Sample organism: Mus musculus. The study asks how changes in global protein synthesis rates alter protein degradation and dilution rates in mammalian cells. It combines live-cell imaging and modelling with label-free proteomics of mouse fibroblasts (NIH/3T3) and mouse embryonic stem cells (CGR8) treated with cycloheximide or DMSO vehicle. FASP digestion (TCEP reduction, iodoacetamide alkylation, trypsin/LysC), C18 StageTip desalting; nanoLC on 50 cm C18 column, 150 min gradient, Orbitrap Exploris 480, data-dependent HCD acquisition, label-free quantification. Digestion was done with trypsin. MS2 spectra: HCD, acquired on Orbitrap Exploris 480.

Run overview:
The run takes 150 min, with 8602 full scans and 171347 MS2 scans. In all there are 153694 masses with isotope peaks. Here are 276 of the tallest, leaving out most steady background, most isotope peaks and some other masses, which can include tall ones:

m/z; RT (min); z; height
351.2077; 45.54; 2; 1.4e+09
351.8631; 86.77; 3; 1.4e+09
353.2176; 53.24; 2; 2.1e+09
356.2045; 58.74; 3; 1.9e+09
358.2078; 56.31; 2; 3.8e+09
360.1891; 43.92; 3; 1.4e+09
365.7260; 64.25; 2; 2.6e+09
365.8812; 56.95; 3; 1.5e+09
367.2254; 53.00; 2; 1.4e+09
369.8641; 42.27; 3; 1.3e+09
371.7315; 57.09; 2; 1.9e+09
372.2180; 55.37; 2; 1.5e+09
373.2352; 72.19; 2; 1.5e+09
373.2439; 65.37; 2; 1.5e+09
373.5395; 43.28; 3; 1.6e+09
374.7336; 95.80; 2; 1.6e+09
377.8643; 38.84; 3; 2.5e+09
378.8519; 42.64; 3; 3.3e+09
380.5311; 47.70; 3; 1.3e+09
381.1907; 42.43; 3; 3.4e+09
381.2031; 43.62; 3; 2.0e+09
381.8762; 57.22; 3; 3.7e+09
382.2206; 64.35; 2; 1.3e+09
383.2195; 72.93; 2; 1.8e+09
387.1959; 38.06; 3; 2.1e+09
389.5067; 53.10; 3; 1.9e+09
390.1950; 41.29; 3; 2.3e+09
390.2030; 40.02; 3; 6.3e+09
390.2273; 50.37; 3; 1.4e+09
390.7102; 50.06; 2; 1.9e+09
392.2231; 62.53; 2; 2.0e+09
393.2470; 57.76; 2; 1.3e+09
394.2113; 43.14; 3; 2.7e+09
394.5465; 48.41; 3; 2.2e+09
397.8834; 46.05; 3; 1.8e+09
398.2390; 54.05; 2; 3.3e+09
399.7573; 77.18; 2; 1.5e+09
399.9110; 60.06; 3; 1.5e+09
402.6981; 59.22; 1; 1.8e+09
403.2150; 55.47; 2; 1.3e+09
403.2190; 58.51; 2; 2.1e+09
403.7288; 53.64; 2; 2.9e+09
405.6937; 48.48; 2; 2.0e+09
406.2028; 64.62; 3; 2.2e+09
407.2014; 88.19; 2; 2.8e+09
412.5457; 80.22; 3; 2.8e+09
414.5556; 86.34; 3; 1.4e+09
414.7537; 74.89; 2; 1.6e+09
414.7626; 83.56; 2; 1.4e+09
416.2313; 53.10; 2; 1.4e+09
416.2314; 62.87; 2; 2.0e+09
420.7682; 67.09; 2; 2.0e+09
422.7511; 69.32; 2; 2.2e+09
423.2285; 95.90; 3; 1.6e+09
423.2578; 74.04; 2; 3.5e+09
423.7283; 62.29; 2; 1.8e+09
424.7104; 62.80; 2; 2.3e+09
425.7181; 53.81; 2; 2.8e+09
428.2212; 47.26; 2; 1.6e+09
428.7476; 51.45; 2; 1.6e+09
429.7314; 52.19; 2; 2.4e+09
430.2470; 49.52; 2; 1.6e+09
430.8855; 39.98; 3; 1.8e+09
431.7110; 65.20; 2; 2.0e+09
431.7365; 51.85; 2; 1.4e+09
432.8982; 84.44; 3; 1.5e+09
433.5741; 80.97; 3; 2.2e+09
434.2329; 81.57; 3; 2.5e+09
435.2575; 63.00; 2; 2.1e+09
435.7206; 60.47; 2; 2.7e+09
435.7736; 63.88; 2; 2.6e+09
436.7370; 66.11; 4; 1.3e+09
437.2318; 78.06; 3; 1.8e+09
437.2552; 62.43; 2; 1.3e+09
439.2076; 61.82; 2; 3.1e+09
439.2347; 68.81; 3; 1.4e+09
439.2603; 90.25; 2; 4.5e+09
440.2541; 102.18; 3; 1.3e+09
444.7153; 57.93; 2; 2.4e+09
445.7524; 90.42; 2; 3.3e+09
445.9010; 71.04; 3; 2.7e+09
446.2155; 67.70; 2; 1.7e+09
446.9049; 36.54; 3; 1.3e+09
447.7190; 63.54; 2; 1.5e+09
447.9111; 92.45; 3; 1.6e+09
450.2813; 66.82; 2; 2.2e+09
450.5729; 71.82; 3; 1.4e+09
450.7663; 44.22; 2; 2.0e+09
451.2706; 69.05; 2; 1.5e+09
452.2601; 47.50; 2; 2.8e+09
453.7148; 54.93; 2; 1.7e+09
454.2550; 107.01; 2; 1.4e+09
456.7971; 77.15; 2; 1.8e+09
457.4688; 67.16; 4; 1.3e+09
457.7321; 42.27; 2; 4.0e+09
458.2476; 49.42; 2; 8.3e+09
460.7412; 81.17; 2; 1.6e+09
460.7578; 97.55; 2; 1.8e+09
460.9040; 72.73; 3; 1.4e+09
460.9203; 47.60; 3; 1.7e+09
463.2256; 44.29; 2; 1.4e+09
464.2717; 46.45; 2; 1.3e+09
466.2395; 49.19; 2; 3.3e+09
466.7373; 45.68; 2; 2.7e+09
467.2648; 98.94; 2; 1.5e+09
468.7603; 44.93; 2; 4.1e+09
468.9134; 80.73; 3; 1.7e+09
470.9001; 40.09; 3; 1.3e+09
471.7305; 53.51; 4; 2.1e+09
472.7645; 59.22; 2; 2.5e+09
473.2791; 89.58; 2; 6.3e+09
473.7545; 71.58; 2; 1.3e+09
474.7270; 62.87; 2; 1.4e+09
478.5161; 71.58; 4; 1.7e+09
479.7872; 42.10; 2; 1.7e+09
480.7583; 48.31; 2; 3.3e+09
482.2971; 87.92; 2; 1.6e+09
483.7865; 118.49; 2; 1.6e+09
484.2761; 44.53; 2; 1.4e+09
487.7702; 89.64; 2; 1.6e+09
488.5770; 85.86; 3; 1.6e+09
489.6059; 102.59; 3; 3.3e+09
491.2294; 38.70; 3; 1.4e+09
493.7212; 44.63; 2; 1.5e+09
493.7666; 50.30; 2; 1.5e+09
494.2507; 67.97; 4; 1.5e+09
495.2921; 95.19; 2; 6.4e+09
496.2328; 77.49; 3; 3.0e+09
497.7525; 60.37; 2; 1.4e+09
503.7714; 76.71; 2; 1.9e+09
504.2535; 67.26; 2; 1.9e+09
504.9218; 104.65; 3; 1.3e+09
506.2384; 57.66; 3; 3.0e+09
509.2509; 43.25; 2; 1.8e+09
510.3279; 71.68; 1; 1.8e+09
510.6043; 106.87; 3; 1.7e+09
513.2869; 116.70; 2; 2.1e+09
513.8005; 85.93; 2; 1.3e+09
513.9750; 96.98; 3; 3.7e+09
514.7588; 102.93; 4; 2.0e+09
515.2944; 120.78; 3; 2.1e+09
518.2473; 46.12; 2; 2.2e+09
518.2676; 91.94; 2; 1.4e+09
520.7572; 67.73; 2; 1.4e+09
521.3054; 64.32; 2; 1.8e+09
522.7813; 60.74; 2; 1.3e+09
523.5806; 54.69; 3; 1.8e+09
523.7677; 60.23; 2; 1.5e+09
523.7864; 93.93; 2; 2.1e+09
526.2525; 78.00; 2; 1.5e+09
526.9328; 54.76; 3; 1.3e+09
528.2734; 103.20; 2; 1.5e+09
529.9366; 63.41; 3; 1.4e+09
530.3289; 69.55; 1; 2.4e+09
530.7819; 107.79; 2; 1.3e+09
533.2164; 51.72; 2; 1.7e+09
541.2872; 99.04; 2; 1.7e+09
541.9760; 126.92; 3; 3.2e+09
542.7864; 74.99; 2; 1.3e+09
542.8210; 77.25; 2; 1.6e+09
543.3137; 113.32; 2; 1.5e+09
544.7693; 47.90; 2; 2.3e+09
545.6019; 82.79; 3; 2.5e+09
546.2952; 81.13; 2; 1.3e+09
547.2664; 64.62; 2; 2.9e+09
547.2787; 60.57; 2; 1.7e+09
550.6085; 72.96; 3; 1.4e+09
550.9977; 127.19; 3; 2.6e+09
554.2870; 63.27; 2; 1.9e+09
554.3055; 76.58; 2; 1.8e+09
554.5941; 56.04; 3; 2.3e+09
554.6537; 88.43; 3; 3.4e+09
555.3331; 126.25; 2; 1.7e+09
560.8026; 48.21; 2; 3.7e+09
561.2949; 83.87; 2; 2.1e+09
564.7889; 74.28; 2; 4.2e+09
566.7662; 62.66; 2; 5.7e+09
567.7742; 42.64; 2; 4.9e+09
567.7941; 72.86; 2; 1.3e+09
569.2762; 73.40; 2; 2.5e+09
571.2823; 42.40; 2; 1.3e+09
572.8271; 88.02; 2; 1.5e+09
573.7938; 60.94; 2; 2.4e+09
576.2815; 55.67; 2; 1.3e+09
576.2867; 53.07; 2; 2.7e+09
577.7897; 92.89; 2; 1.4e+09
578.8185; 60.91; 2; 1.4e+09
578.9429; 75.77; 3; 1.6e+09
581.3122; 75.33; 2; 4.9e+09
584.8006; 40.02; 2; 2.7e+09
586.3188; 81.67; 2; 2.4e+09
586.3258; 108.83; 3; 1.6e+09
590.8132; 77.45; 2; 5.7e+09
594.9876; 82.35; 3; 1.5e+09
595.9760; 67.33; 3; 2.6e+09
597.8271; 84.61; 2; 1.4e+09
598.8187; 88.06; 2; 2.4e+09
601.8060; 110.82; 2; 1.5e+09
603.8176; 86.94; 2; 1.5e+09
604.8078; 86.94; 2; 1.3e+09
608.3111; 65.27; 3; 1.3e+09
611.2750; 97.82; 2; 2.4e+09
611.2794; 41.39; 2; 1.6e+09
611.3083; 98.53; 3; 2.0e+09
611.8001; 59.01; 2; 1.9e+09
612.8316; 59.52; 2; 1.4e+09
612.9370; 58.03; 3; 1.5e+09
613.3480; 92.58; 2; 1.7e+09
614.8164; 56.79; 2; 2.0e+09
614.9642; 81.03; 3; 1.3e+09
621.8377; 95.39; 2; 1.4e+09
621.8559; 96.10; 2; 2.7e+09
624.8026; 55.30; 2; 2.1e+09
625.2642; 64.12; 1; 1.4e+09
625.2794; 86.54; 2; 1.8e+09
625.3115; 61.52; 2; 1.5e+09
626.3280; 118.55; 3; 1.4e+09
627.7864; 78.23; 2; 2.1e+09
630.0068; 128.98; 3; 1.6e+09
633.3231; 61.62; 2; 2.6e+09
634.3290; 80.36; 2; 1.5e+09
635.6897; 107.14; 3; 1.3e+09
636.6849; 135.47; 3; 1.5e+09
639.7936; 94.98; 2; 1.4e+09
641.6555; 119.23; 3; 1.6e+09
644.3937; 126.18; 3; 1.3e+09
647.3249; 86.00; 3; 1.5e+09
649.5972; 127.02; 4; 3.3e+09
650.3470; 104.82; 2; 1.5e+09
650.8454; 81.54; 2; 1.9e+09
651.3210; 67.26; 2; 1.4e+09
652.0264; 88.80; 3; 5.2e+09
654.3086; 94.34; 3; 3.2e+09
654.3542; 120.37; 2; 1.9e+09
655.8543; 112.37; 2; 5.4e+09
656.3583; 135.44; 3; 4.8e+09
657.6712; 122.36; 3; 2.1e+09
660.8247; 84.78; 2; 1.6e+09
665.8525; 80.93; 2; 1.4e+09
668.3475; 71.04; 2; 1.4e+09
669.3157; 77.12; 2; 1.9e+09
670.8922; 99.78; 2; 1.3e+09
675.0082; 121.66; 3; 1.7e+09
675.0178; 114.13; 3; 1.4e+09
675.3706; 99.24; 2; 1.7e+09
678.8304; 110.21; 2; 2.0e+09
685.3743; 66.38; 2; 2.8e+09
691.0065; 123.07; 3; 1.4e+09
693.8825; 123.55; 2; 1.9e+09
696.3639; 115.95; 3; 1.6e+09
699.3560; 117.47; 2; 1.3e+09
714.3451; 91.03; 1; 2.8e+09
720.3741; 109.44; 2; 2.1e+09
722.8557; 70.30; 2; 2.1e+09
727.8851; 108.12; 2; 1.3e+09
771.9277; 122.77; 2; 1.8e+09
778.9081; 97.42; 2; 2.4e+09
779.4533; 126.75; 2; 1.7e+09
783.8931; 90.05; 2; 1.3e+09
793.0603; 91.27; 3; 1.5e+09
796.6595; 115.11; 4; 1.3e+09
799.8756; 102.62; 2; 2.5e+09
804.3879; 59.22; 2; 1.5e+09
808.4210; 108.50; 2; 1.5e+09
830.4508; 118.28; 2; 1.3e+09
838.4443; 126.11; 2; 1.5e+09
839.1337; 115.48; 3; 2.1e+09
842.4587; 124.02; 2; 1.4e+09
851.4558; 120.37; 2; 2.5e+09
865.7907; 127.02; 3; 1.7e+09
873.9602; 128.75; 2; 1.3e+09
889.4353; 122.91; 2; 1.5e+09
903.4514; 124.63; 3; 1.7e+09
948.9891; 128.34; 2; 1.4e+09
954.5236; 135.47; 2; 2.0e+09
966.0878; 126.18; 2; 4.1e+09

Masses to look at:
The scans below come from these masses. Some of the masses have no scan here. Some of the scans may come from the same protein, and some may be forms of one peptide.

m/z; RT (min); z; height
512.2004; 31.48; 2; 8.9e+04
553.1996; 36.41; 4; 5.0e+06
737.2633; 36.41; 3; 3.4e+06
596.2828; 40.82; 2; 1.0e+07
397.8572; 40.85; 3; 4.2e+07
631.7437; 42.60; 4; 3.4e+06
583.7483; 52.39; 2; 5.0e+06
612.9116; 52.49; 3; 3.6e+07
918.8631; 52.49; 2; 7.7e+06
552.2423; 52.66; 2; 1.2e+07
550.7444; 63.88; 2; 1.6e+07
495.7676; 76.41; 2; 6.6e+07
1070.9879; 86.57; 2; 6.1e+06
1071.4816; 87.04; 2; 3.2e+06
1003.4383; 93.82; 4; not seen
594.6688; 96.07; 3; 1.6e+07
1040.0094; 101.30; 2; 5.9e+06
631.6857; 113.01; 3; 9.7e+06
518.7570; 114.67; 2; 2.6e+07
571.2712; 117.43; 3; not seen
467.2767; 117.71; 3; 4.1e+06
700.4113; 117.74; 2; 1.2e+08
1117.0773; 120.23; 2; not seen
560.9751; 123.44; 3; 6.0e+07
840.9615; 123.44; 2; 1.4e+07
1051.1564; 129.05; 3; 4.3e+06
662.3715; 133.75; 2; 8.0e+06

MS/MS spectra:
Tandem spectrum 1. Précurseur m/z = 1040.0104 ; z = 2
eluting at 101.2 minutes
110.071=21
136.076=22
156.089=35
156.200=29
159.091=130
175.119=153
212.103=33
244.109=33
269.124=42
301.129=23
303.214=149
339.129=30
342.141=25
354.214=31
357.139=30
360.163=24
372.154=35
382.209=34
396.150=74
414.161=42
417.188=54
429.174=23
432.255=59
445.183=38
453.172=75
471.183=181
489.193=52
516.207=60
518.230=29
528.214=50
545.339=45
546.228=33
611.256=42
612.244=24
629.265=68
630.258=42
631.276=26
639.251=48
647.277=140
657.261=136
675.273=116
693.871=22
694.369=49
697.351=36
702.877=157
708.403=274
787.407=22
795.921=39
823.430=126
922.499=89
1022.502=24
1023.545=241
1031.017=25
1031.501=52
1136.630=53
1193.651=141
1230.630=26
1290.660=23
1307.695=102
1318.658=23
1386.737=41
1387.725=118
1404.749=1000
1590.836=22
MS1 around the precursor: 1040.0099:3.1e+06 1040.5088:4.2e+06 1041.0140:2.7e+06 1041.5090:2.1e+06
Best hit: ETGSGGWPNGLTVDYLEKR
Est. probability: 99%
Peaks accounted for:
  175.119 y1
  303.214 y2
  432.255 y3
  545.339 y4
  708.403 y5
  823.430 y6
  922.499 y7
  1023.545 y8
  1136.630 y9
  1193.651 y10
  1307.695 y11
  1404.749 y12
  702.877 y12^2
  1590.836 y13
  795.921 y13^2
  489.193 b6
  675.273 b7
  1290.660 y11-NH3
  1386.737 y12-H2O
  1387.725 y12-NH3
  693.871 y12-H2O^2
  694.369 y12-NH3^2
  787.407 y13-NH3^2
  357.139 b4-H2O
  414.161 b5-H2O
  471.183 b6-H2O
  657.261 b7-H2O
  647.277 a7
  1031.501 p-NH3^2
  212.103 internal PN
  244.109 internal GW
  269.124 internal PNG
  301.129 internal GGW
  382.209 internal PNGL
  136.076 imm. Y
  159.091 imm. W

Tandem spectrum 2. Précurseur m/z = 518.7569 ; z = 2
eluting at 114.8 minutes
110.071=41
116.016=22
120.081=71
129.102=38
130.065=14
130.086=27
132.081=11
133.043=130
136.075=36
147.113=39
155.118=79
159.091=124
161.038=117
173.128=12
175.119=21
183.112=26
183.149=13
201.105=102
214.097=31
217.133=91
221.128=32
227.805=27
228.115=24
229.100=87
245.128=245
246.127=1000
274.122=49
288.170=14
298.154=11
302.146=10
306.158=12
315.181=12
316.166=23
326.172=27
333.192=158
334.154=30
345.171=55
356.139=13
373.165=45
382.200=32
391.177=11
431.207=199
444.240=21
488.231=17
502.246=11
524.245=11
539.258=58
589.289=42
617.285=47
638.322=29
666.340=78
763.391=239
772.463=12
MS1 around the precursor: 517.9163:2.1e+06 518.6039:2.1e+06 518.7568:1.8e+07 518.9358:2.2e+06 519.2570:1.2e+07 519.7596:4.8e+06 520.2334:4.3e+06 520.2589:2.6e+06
Best hit: C(cam)IPFWWK
Est. probability: 90%
Peaks accounted for:
  147.113 y1
  333.192 y2
  666.340 y4
  763.391 y5
  382.200 y5^2
  274.122 b2
  129.102 y1-H2O
  130.086 y1-NH3
  315.181 y2-H2O
  316.166 y2-NH3
  502.246 y3-NH3
  133.043 a1
  246.127 a2
  217.133 internal PF-CO
  245.128 internal PF
  306.158 internal FW-CO
  334.154 internal FW
  345.171 internal WW-CO
  373.165 internal WW
  431.207 internal PFW
  617.285 internal PFWW
  120.081 imm. F
  159.091 imm. W

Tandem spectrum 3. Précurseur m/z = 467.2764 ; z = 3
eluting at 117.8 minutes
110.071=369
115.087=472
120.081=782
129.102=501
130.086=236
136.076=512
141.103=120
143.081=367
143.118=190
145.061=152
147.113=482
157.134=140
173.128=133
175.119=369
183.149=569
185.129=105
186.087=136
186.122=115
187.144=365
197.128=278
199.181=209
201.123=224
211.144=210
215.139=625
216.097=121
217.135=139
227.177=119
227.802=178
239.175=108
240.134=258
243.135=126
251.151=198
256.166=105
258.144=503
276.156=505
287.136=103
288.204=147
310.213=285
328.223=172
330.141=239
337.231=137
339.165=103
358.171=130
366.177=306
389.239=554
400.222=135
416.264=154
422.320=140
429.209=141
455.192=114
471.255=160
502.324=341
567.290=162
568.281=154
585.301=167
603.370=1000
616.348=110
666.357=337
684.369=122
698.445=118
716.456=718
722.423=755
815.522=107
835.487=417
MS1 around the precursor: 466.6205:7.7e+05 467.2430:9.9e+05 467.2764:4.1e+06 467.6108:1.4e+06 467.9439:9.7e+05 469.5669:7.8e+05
Best hit: AALSGANVLTLIEK
Est. probability: 99%
Peaks accounted for:
  147.113 y1
  276.156 y2
  389.239 y3
  502.324 y4
  603.370 y5
  716.456 y6
  815.522 y7
  143.081 b2
  256.166 b3
  400.222 b5
  471.255 b6
  585.301 b7
  684.369 b8
  129.102 y1-H2O
  130.086 y1-NH3
  258.144 y2-H2O
  698.445 y6-H2O
  567.290 b7-H2O
  666.357 b8-H2O
  115.087 a2
  216.097 internal SGA
  310.213 internal LTL-H2O
  328.223 internal LTL
  330.141 internal SGAN

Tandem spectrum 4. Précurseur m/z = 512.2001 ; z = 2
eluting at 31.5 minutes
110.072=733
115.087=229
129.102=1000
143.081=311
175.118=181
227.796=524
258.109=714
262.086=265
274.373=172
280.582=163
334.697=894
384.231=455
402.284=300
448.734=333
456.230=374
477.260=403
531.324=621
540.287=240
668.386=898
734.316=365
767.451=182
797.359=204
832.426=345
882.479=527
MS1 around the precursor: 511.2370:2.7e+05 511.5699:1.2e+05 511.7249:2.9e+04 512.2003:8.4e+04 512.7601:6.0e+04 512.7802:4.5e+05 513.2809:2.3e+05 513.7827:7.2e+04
Best hit: C(cam)EYDGSHR
Est. probability: 90%
Peaks accounted for:
  175.118 y1
  456.230 y4
  734.316 y6
  262.086 a2
  110.072 imm. H

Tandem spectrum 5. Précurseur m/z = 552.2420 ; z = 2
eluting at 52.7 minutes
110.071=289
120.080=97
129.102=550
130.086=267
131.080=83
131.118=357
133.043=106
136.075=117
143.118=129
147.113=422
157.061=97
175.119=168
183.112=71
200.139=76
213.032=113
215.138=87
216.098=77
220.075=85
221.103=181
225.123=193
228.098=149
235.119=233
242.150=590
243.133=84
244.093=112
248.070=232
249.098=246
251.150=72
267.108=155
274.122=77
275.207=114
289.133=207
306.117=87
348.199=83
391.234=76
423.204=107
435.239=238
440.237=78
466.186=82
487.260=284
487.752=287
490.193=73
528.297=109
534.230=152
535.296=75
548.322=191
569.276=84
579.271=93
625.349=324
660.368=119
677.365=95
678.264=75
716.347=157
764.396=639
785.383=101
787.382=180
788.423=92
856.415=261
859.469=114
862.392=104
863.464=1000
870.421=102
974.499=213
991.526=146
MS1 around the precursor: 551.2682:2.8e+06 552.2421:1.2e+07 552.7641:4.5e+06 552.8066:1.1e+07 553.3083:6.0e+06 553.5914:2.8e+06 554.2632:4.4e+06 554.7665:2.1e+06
Best hit: SC(cam)AC(cam)PHLMK
Est. probability: 99%
Peaks accounted for:
  147.113 y1
  391.234 y3
  528.297 y4
  625.349 y5
  785.383 y6
  856.415 y7
  248.070 b2
  129.102 y1-H2O
  130.086 y1-NH3
  220.075 a2
  110.071 imm. H
  133.043 imm. C(cam)

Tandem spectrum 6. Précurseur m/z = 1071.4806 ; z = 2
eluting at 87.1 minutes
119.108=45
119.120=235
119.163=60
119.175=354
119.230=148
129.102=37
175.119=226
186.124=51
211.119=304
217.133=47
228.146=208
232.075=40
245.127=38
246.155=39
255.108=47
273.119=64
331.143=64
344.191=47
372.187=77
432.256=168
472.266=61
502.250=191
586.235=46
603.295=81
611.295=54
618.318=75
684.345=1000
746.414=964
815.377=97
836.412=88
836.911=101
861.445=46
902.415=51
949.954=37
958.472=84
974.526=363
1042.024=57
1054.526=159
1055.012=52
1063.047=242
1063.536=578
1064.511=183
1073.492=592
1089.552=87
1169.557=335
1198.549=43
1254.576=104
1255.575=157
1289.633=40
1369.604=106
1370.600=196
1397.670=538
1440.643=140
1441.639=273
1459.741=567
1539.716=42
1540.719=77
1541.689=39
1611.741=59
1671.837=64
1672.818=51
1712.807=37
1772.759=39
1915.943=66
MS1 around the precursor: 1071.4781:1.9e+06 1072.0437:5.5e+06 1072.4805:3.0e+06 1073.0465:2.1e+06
Best hit: GTNVC(cam)AVANGGC(cam)QQ(deam)LC(cam)LYR
Est. probability: 40%
Competing matches: GTNVC(cam)AVANGGC(cam)Q(deam)QLC(cam)LYR, probability 30%; GTNVC(cam)AVAN(deam)GGC(cam)QQLC(cam)LYR, probability 10%
Same sequence; the site is what is uncertain.
Peaks accounted for under the best match:
  175.119 y1
  611.295 y4
  1198.549 y9
  1255.575 y10
  1369.604 y11
  1440.643 y12
  1539.716 y13
  273.119 b3
  372.187 b4
  836.412 y6-NH3
  255.108 b3-H2O
  586.235 b6-NH3
  245.127 a3
  1540.719 y13 isotope

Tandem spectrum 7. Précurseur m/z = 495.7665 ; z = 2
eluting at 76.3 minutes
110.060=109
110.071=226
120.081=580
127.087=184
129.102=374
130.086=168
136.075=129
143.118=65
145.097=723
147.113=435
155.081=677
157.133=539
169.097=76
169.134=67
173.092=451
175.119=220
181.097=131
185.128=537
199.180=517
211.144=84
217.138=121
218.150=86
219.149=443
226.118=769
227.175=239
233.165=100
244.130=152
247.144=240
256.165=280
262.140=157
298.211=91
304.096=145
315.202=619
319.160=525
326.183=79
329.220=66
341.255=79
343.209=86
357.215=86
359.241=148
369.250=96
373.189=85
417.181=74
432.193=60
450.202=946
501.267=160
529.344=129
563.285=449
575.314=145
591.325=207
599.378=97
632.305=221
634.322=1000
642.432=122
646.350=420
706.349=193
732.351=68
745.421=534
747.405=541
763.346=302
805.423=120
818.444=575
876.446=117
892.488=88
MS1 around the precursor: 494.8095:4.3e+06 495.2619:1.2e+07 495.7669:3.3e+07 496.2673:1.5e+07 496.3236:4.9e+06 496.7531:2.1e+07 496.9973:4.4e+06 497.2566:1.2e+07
Best hit: ATALAIMGDK
Est. probability: 99%
Peaks accounted for:
  147.113 y1
  262.140 y2
  319.160 y3
  450.202 y4
  563.285 y5
  634.322 y6
  747.405 y7
  818.444 y8
  173.092 b2
  244.130 b3
  357.215 b4
  129.102 y1-H2O
  130.086 y1-NH3
  432.193 y4-H2O
  155.081 b2-H2O
  226.118 b3-H2O
  145.097 a2
  329.220 a4
  157.133 internal AL-CO
  185.128 internal AL
  256.165 internal ALA
  298.211 internal LAI
  304.096 internal MGD
  369.250 internal ALAI
  373.189 internal AIMG
  417.181 internal IMGD
Likely also present: VFVATDAIR, charge 2, m/z 496.29; its peaks: y1 175.119, b2 247.144, y3 359.241, y5 575.314, y6 646.350, y7 745.421, y8 892.488

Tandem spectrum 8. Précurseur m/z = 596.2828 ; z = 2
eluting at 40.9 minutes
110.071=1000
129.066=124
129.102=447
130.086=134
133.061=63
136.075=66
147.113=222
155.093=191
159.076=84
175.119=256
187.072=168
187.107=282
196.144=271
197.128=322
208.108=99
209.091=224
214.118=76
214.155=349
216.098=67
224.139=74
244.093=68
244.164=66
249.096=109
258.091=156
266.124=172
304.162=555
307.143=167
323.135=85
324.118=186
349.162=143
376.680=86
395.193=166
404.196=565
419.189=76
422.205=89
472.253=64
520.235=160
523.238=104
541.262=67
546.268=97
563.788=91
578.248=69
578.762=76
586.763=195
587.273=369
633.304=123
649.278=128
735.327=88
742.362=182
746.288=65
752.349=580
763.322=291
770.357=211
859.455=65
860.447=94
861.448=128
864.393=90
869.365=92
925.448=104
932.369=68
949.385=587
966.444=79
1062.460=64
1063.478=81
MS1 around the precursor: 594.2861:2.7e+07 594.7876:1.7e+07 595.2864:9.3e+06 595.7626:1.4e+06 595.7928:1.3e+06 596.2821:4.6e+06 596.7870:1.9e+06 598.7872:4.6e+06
Best hit: QPDVPNHPC(cam)K
Est. probability: 99%
Peaks accounted for:
  147.113 y1
  307.143 y2
  404.196 y3
  752.349 y6
  376.680 y6^2
  966.444 y8
  129.102 y1-H2O
  130.086 y1-NH3
  735.327 y6-NH3
  208.108 b2-H2O
  209.091 b2-NH3
  323.135 b3-H2O
  324.118 b3-NH3
  422.205 b4-H2O
  520.235 b5-NH3
  633.304 b6-H2O
  770.357 b7-H2O
  587.273 p-H2O^2
  197.128 internal VP
  258.091 internal PC(cam)
  349.162 internal PNH
  110.071 imm. H

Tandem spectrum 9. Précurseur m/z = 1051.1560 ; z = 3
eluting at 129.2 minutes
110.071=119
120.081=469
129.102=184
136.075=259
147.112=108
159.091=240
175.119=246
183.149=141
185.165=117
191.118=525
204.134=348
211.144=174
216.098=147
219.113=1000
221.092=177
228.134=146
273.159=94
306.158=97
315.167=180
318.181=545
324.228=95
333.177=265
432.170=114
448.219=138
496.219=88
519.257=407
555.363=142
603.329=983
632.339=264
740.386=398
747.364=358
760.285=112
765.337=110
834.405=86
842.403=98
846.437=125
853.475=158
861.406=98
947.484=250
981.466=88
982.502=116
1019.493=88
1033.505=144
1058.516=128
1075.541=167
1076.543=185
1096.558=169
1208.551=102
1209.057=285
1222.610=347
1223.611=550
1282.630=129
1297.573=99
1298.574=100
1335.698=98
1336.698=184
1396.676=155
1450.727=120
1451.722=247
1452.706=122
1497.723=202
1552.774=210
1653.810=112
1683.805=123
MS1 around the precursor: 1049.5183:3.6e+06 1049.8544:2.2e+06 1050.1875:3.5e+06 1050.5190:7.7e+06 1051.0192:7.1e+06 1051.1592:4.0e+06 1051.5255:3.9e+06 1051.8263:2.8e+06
Best hit: AFVLDEC(cam)QNLMFWTNWNELHPSIMR
Est. probability: 99%
Peaks accounted for:
  175.119 y1
  306.158 y2
  603.329 y5
  740.386 y6
  853.475 y7
  982.502 y8
  1096.558 y9
  1282.630 y10
  1396.676 y11
  1497.723 y12
  1683.805 y13
  842.403 y13^2
  981.466 y15^2
  219.113 b2
  318.181 b3
  191.118 a2
  216.098 internal TN
  228.134 internal NL
  110.071 imm. H
  120.081 imm. F
  159.091 imm. W
Likely also present: YGINTTDIFQTVDLWEGK, charge 2, m/z 1050.52; its peaks: y1 147.112, y2 204.134, b2 221.092, y3 333.177, b4 448.219, y4 519.257, y5 632.339, y6 747.364, b7 765.337, y7 846.437, y8 947.484, y9 1075.541, y10 1222.610, y11 1335.698, y12 1450.727

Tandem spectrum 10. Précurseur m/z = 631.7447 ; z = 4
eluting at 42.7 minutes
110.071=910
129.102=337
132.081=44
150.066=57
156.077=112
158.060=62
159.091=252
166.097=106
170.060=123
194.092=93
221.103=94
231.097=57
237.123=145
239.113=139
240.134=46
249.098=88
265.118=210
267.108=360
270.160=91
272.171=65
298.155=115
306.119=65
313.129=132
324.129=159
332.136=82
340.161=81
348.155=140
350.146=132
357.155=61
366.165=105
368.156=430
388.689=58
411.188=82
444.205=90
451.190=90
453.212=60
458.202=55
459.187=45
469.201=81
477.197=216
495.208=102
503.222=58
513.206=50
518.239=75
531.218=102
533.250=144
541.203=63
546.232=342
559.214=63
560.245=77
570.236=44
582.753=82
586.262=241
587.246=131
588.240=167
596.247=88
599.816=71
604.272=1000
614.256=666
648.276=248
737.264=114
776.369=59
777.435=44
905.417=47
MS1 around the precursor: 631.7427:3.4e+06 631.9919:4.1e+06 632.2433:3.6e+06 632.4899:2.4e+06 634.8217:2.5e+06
Best hit: WKC(cam)DGDHDC(cam)ADGSDEKDC(cam)TPR
Est. probability: 90%
Peaks accounted for:
  272.171 y2
  533.250 y4
  648.276 y5
  776.369 y6
  388.689 y6^2
  905.417 y7
  453.212 y7^2
  582.753 y10^2
  737.264 y19^3
  324.129 b5^2
  444.205 y7-H2O^2
  298.155 b2-NH3
  110.071 imm. H
  159.091 imm. W

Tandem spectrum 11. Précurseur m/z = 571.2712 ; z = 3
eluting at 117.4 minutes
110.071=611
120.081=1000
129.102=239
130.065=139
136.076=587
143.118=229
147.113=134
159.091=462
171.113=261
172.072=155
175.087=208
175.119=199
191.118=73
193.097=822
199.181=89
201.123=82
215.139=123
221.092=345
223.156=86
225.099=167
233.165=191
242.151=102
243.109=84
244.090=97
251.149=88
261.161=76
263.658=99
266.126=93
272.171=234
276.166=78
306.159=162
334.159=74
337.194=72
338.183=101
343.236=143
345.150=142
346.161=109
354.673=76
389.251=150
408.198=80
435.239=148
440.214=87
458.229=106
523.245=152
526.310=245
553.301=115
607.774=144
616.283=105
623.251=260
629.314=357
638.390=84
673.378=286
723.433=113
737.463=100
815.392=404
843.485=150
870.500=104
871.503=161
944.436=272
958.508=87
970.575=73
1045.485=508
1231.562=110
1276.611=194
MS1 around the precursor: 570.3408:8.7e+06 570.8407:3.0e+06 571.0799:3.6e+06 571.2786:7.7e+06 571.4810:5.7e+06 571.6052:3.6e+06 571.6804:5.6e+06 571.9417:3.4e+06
Best hit: GYLFWTEWGHYPR
Est. probability: 99%
Peaks accounted for:
  175.119 y1
  272.171 y2
  435.239 y3
  629.314 y5
  815.392 y6
  408.198 y6^2
  944.436 y7
  1045.485 y8
  523.245 y8^2
  1231.562 y9
  616.283 y9^2
  221.092 b2
  607.774 y9-NH3^2
  193.097 a2
  233.165 internal LF-CO
  261.161 internal LF
  110.071 imm. H
  120.081 imm. F
  136.076 imm. Y
  159.091 imm. W

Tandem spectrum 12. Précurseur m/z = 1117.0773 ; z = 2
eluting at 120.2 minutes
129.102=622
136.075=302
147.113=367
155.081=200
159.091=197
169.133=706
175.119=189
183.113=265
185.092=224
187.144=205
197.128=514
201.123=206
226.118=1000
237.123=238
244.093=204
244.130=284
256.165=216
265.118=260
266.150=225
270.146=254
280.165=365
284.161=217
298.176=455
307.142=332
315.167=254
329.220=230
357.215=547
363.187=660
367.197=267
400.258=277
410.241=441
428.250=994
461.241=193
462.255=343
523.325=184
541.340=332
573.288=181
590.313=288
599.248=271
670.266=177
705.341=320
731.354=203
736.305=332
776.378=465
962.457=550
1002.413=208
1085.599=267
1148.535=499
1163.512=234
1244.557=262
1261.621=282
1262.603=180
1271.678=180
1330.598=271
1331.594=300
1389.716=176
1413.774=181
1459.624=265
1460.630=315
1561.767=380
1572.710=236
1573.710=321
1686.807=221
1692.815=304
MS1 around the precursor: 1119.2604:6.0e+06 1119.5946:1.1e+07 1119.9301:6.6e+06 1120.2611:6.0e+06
Against scan 7, the neutral mass is about 1242.62 Da heavier. The peaks in common include scan 7's b3, b4 and y1. Shifted by that mass: scan 7's y3 to 1561.767 (y13 here), y4 to 1692.815 (y14 here).
Best hit: ATALAIMGDKLWWADQVSEK
Est. probability: 90%
Peaks accounted for:
  147.113 y1
  363.187 y3
  462.255 y4
  590.313 y5
  705.341 y6
  776.378 y7
  962.457 y8
  1148.535 y9
  1261.621 y10
  1389.716 y11
  1561.767 y13
  1692.815 y14
  244.130 b3
  357.215 b4
  428.250 b5
  541.340 b6
  1085.599 b11
  1271.678 b12
  129.102 y1-H2O
  573.288 y5-NH3
  155.081 b2-H2O
  226.118 b3-H2O
  410.241 b5-H2O
  523.325 b6-H2O
  329.220 a4
  400.258 a5
  244.093 internal DQ
  256.165 internal ALA
  315.167 internal QVS
  159.091 imm. W

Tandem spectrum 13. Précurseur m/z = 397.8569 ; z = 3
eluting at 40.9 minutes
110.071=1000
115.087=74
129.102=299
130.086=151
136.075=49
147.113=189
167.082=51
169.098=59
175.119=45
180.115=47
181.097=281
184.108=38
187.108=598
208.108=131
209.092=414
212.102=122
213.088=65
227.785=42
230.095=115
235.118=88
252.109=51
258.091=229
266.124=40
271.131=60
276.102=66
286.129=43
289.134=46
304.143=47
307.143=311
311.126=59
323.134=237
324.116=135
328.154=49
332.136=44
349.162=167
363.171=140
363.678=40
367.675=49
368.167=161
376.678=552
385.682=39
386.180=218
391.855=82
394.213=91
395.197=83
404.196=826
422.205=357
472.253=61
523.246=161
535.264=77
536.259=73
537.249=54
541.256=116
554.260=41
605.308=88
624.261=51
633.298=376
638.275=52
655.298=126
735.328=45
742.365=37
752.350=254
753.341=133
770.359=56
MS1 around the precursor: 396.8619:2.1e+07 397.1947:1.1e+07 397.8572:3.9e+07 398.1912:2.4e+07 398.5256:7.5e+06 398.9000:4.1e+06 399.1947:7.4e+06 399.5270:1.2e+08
The same neutral mass as scan 8, at another charge and at about the same time. The peaks in common include that scan's y1, y2, y3, y6 and y6^2.
Best hit: QPDVPNHPC(cam)K
Est. probability: 99%
Peaks accounted for:
  147.113 y1
  307.143 y2
  404.196 y3
  541.256 y4
  271.131 y4^2
  655.298 y5
  328.154 y5^2
  752.350 y6
  376.678 y6^2
  129.102 y1-H2O
  130.086 y1-NH3
  289.134 y2-H2O
  638.275 y5-NH3
  735.328 y6-NH3
  368.167 y6-NH3^2
  523.246 y9-H2O^2
  208.108 b2-H2O
  209.092 b2-NH3
  323.134 b3-H2O
  324.116 b3-NH3
  422.205 b4-H2O
  633.298 b6-H2O
  770.359 b7-H2O
  385.682 b7-H2O^2
  391.855 p-H2O^3
  184.108 internal PN-CO
  212.102 internal PN
  213.088 internal PD
  230.095 internal PC(cam)-CO
  235.118 internal HP
  252.109 internal NH
  258.091 internal PC(cam)
  349.162 internal PNH
  110.071 imm. H

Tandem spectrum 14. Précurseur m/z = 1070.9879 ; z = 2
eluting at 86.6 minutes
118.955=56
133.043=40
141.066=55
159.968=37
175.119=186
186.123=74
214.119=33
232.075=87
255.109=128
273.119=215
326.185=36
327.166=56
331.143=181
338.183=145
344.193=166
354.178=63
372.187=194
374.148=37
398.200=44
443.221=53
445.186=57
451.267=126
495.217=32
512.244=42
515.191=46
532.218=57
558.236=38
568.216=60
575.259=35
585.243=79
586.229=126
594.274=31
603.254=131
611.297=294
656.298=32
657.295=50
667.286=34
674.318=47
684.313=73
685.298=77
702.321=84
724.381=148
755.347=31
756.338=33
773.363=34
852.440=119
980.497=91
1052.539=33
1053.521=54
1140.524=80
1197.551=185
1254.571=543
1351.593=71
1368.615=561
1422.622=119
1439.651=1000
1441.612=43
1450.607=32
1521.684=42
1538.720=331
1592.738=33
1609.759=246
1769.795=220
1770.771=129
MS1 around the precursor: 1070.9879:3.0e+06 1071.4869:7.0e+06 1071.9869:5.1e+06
Best hit: GTNVC(cam)AVANGGC(cam)QQLC(cam)LYR
Est. probability: 99%
Peaks accounted for:
  175.119 y1
  338.183 y2
  451.267 y3
  611.297 y4
  724.381 y5
  852.440 y6
  980.497 y7
  1140.524 y8
  1197.551 y9
  1254.571 y10
  1368.615 y11
  1439.651 y12
  1538.720 y13
  1609.759 y14
  1769.795 y15
  273.119 b3
  372.187 b4
  532.218 b5
  603.254 b6
  702.321 b7
  773.363 b8
  594.274 y4-NH3
  1351.593 y11-NH3
  1422.622 y12-NH3
  1521.684 y13-NH3
  1592.738 y14-NH3
  141.066 b2-H2O
  255.109 b3-H2O
  354.178 b4-H2O
  515.191 b5-NH3
  585.243 b6-H2O
  586.229 b6-NH3
  684.313 b7-H2O
  685.298 b7-NH3
  755.347 b8-H2O
  756.338 b8-NH3
  344.193 a4
  575.259 a6
  186.123 internal NV-CO
  214.119 internal NV
  232.075 internal C(cam)A
  331.143 internal VC(cam)A
  374.148 internal NVC(cam)
  445.186 internal NVC(cam)A
  133.043 imm. C(cam)

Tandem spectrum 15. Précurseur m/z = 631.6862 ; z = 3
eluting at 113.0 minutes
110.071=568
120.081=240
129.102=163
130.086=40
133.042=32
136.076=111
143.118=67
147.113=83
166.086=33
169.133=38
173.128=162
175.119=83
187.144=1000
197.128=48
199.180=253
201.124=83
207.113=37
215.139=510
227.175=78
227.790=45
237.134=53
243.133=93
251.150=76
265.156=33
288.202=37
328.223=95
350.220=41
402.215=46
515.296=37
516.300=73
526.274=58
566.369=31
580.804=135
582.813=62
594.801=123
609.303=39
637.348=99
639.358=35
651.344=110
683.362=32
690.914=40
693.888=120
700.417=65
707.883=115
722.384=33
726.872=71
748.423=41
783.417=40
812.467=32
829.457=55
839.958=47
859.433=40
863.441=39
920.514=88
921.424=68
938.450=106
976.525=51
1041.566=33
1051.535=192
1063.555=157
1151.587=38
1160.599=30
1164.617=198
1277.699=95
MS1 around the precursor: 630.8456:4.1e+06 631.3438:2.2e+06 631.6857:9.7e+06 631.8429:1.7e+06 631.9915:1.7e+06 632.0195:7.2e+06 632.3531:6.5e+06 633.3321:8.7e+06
Best hit: TLLISTLHRPMDLHVF
Est. probability: 99%
Peaks accounted for:
  166.086 y1
  265.156 y2
  402.215 y3
  515.296 y4
  1151.587 y9
  683.362 y11^2
  726.872 y12^2
  783.417 y13^2
  839.958 y14^2
  215.139 b2
  328.223 b3
  197.128 b2-H2O
  187.144 a2
  173.128 internal IS-CO
  199.180 internal LL-CO
  201.124 internal IS
  227.175 internal LL
  237.134 internal HV
  251.150 internal LH
  350.220 internal LHV
  110.071 imm. H
  120.081 imm. F

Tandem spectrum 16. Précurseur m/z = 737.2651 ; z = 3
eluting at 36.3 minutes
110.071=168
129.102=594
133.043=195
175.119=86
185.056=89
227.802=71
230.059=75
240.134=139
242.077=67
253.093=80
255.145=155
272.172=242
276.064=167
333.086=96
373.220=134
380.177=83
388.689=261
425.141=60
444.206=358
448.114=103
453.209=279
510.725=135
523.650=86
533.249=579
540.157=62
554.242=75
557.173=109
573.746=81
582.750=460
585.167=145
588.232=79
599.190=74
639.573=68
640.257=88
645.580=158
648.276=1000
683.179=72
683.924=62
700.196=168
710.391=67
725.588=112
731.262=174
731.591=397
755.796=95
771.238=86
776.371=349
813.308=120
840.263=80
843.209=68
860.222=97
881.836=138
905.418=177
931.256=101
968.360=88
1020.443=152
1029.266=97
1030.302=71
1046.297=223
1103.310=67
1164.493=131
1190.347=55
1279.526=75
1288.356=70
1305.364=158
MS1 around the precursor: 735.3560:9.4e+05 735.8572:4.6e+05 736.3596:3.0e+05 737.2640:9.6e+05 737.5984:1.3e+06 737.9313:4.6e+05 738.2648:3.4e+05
Against scan 10, the neutral mass is about 314.18 Da lighter. Shared peaks include scan 10's y2, y4, y5, y6, y6^2, y7, y7^2 and y10^2.
Best hit: C(cam)DGDHDC(cam)ADGSDEKDC(cam)TPR
Est. probability: 99%
Peaks accounted for:
  175.119 y1
  272.172 y2
  373.220 y3
  533.249 y4
  648.276 y5
  776.371 y6
  388.689 y6^2
  905.418 y7
  453.209 y7^2
  1020.443 y8
  510.725 y8^2
  554.242 y9^2
  1164.493 y10
  582.750 y10^2
  1279.526 y11
  640.257 y11^2
  755.796 y13^2
  813.308 y14^2
  881.836 y15^2
  645.580 y17^3
  683.924 y18^3
  276.064 b2
  333.086 b3
  448.114 b4
  585.167 b5
  700.196 b6
  860.222 b7
  931.256 b8
  1046.297 b9
  523.650 b9^2
  1103.310 b10
  1190.347 b11
  1305.364 b12
  255.145 y2-NH3
  380.177 y6-NH3^2
  444.206 y7-H2O^2
  573.746 y10-H2O^2
  133.043 a1
  557.173 a5
  731.262 p-H2O^3
  731.591 p-NH3^3
  253.093 internal DH
  425.141 internal DGDH
  110.071 imm. H

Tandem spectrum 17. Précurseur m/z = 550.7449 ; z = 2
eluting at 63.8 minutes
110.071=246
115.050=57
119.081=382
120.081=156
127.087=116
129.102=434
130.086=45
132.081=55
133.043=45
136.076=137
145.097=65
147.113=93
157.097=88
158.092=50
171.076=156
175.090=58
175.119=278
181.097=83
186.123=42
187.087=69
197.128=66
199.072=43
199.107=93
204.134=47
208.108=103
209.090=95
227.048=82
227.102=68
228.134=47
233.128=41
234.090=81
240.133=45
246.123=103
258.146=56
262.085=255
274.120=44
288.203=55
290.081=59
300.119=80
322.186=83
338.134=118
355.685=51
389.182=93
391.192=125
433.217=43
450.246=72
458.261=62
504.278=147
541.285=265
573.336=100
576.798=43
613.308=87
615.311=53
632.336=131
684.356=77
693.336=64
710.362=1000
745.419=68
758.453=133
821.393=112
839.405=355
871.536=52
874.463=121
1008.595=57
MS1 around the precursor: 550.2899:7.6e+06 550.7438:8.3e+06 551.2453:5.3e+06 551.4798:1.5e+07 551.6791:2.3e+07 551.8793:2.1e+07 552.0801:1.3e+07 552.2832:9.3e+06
Best hit: TC(cam)EPYQFR
Est. probability: 99%
Peaks accounted for:
  175.119 y1
  322.186 y2
  450.246 y3
  613.308 y4
  710.362 y5
  355.685 y5^2
  839.405 y6
  262.085 b2
  158.092 y1-NH3
  433.217 y3-NH3
  693.336 y5-NH3
  821.393 y6-H2O
  234.090 a2
  389.182 internal PYQ
  120.081 imm. F
  133.043 imm. C(cam)
  136.076 imm. Y
Likely also present: GVAM(ox)NPVEHPFGGGNHQHIGKPSTIR, charge 5, m/z 551.48; its peaks: b2 157.097, b3 228.134, y2 288.203, y5 573.336, y7 758.453, y8 871.536, y9 1008.595

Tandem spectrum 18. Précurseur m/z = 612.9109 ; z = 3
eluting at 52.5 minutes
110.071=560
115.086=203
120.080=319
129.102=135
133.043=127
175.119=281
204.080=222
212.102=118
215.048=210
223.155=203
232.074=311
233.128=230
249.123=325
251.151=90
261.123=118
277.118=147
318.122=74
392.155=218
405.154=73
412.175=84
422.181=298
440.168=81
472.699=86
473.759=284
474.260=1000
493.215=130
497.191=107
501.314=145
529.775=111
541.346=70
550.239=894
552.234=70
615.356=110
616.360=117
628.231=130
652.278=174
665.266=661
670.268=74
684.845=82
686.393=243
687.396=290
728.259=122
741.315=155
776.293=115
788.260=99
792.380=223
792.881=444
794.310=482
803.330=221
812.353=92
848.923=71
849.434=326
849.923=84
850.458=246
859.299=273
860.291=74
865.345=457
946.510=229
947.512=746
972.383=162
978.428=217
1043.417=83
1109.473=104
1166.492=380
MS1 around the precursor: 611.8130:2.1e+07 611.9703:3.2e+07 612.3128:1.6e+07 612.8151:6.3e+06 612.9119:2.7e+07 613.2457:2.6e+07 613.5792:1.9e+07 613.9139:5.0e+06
Best hit: AC(cam)AC(cam)AHGMLAEDGASC(cam)R
Est. probability: 99%
Peaks accounted for:
  175.119 y1
  422.181 y3
  493.215 y4
  550.239 y5
  665.266 y6
  794.310 y7
  865.345 y8
  978.428 y9
  1109.473 y10
  1166.492 y11
  652.278 y12^2
  803.330 y15^2
  232.074 b2
  728.259 b7
  859.299 b8
  972.383 b9
  1043.417 b10
  318.122 y2-NH3
  405.154 y3-NH3
  776.293 y7-H2O
  204.080 a2
  440.168 internal AC(cam)AH
  110.071 imm. H
  133.043 imm. C(cam)

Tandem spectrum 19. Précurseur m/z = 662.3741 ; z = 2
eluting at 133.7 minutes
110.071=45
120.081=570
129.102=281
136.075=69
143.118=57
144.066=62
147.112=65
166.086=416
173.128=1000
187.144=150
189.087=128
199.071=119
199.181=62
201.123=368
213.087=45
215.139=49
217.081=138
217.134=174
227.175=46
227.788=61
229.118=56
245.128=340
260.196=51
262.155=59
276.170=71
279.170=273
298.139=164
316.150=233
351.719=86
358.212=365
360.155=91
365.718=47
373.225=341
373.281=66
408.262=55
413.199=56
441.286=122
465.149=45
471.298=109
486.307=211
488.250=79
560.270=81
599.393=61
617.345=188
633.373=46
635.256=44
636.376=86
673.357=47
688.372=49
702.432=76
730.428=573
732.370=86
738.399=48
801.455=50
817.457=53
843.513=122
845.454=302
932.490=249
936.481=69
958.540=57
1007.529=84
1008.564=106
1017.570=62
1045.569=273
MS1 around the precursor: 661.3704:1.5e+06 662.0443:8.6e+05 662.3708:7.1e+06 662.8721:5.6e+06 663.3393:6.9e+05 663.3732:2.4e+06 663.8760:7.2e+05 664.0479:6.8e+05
Best hit: SLDPFKPFIIF
Est. probability: 99%
Peaks accounted for:
  166.086 y1
  279.170 y2
  636.376 y5
  201.123 b2
  316.150 b3
  413.199 b4
  560.270 b5
  688.372 b6
  932.490 b8
  1045.569 b9
  298.139 b3-H2O
  173.128 a2
  1017.570 a9
  358.212 internal PFI
  360.155 internal DPF
  373.225 internal PFK
  471.298 internal PFII
  486.307 internal KPFI
  488.250 internal DPFK
  617.345 internal PFKPF
  730.428 internal PFKPFI
  120.081 imm. F

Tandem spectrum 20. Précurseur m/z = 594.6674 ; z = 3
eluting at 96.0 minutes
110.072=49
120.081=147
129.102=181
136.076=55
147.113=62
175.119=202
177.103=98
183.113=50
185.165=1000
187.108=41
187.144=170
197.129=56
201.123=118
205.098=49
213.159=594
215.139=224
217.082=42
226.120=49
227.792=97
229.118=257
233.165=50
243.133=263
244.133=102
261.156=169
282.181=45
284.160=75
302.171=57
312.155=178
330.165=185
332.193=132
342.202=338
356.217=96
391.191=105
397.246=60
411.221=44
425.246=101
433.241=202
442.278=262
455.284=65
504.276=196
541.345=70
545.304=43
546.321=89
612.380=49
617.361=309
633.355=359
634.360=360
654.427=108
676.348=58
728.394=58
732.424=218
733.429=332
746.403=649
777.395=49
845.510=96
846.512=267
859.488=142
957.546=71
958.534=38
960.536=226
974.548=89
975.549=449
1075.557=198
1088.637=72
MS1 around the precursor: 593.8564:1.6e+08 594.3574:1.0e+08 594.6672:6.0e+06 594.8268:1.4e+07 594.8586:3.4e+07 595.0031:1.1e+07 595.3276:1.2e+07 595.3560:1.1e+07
Best hit: IDLHKGDYSVLVPGLR
Est. probability: 90%
Peaks accounted for:
  175.119 y1
  442.278 y4
  541.345 y5
  654.427 y6
  229.118 b2
  342.202 b3
  425.246 y4-NH3
  201.123 a2
  110.072 imm. H
  136.076 imm. Y
Likely also present: VLELVSITANK, charge 2, m/z 593.86; its peaks: y1 147.113, b2 213.159, y2 261.156, y3 332.193, y4 433.241, b4 455.284, y5 546.321, y6 633.355, y7 732.424, y8 845.510, y9 974.548

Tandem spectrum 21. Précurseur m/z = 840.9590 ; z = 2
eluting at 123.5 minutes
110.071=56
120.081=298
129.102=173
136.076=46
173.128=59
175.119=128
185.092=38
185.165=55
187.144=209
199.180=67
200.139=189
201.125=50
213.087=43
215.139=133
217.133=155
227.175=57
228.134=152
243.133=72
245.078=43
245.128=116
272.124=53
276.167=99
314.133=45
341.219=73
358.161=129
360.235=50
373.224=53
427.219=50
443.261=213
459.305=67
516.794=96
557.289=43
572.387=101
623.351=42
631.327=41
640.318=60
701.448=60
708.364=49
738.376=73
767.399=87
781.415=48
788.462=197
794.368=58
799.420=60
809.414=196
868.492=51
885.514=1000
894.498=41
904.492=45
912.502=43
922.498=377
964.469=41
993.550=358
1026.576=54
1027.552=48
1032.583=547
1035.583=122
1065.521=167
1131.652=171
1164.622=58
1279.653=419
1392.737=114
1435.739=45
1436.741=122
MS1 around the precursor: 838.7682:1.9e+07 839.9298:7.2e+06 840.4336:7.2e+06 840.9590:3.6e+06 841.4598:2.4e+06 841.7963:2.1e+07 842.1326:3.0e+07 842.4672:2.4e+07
Best hit: SLDPFKPFIIFSNR
Est. probability: 90%
Peaks accounted for:
  175.119 y1
  993.550 y8
  201.125 b2
  1392.737 b12
  767.399 b7-H2O
  1027.552 b9-H2O
  173.128 a2
  120.081 imm. F

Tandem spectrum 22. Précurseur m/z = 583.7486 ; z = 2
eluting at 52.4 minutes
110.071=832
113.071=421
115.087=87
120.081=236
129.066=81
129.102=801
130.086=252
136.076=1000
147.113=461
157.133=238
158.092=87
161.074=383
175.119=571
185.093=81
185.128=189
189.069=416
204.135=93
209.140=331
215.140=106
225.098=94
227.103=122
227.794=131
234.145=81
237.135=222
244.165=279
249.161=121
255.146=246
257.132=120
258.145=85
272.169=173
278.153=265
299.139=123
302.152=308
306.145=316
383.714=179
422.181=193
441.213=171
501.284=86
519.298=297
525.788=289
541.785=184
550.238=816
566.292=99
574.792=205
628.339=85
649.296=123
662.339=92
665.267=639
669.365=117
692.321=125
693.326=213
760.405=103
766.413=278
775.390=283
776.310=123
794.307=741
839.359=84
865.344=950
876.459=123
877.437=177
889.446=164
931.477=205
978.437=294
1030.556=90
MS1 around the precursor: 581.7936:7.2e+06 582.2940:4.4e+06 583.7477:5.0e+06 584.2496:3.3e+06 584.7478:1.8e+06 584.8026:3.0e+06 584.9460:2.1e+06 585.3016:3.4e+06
Relative to scan 18, this peptide measures about 670.23 Da lighter. The peaks in common include scan 18's y1, y3, y5, y6, y7, y8 and y9. Moved by the same mass: scan 18's b8 to 189.069 (b2 here), b9 to 302.152 (b3 here).
Best hit: GMLAEDGASC(cam)R
Est. probability: 99%
Peaks accounted for:
  175.119 y1
  422.181 y3
  550.238 y5
  665.267 y6
  794.307 y7
  865.344 y8
  978.437 y9
  189.069 b2
  302.152 b3
  158.092 y1-NH3
  161.074 a2

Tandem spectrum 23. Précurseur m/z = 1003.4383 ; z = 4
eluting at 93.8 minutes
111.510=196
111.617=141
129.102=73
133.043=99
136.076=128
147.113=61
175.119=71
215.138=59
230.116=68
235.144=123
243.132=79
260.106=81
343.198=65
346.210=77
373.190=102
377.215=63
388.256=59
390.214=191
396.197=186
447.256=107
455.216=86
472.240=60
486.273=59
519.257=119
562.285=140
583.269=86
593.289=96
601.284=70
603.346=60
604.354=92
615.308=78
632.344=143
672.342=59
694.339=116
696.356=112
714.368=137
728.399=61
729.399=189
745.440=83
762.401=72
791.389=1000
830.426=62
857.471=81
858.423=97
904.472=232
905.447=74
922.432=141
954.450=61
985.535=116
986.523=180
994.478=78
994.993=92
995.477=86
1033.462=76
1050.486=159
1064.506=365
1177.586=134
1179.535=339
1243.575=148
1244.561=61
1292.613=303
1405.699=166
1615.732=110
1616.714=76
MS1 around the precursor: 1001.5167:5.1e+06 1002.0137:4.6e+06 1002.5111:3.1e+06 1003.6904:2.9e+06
Best hit: VYDESIQLEHEGTNPC(cam)SVNNGDC(cam)SQLC(cam)LPTSETTR
Est. probability: 90%
Peaks accounted for:
  175.119 y1
  377.215 y3
  593.289 y5
  694.339 y6
  791.389 y7
  396.197 y7^2
  904.472 y8
  1064.506 y9
  1177.586 y10
  1615.732 b14
  235.144 a2
  133.043 imm. C(cam)
  136.076 imm. Y

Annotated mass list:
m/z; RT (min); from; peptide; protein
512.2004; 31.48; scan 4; C(cam)EYDGSHR; Lrp1
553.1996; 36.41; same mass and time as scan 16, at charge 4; C(cam)DGDHDC(cam)ADGSDEKDC(cam)TPR; Lrp1
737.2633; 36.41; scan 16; C(cam)DGDHDC(cam)ADGSDEKDC(cam)TPR; Lrp1
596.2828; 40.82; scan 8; QPDVPNHPC(cam)K; Lrp1
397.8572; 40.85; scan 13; QPDVPNHPC(cam)K; Lrp1
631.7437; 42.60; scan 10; WKC(cam)DGDHDC(cam)ADGSDEKDC(cam)TPR; Lrp1
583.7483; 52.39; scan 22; GMLAEDGASC(cam)R; Lrp1
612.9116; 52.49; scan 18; AC(cam)AC(cam)AHGMLAEDGASC(cam)R; Lrp1
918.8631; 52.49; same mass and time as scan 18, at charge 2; AC(cam)AC(cam)AHGMLAEDGASC(cam)R; Lrp1
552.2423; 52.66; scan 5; SC(cam)AC(cam)PHLMK; Lrp1
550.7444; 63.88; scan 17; TC(cam)EPYQFR; Lrp1
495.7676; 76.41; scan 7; ATALAIMGDK; Lrp1
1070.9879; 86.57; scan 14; GTNVC(cam)AVANGGC(cam)QQLC(cam)LYR; Lrp1
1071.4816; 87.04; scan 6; GTNVC(cam)AVANGGC(cam)QQ(deam)LC(cam)LYR (site uncertain); Lrp1
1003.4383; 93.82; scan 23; VYDESIQLEHEGTNPC(cam)SVNNGDC(cam)SQLC(cam)LPTSETTR; Lrp1
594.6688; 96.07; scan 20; IDLHKGDYSVLVPGLR; Lrp1
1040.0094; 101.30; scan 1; ETGSGGWPNGLTVDYLEKR; Lrp1
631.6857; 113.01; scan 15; TLLISTLHRPMDLHVF; Lrp1
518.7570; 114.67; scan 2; C(cam)IPFWWK; Lrp1 (or a close relative)
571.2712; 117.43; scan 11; GYLFWTEWGHYPR; Lrp1
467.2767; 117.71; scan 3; AALSGANVLTLIEK; Lrp1
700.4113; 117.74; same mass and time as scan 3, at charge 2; AALSGANVLTLIEK; Lrp1
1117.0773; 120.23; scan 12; ATALAIMGDKLWWADQVSEK; Lrp1
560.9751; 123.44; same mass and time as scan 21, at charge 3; SLDPFKPFIIFSNR; Lrp1
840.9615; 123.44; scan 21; SLDPFKPFIIFSNR; Lrp1
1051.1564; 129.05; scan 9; AFVLDEC(cam)QNLMFWTNWNELHPSIMR; Lrp1
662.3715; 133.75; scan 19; SLDPFKPFIIF; Lrp1

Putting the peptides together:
- Scans 1, 2, 3, 4, 5, 6, 7, 8, 9, 10, 11, 12, 13, 14, 15, 16, 17, 18, 19, 20, 21, 22 and 23: 21 peptides of Prolow-density lipoprotein receptor-related protein 1 (Lrp1, Q91ZX7). These scans cover residues 1264-1277, 1283-1298, 1430-1448, 1563-1571, 1790-1809, 1836-1870, 2021-2033, 2156-2174, 2180-2196, 2337-2375, 2405-2412, 3267-3282, 3287-3296, 3347-3353, 3536-3543 and 3593-3613 of its 4545 residues. 1 of the peptides could also come from a close relative.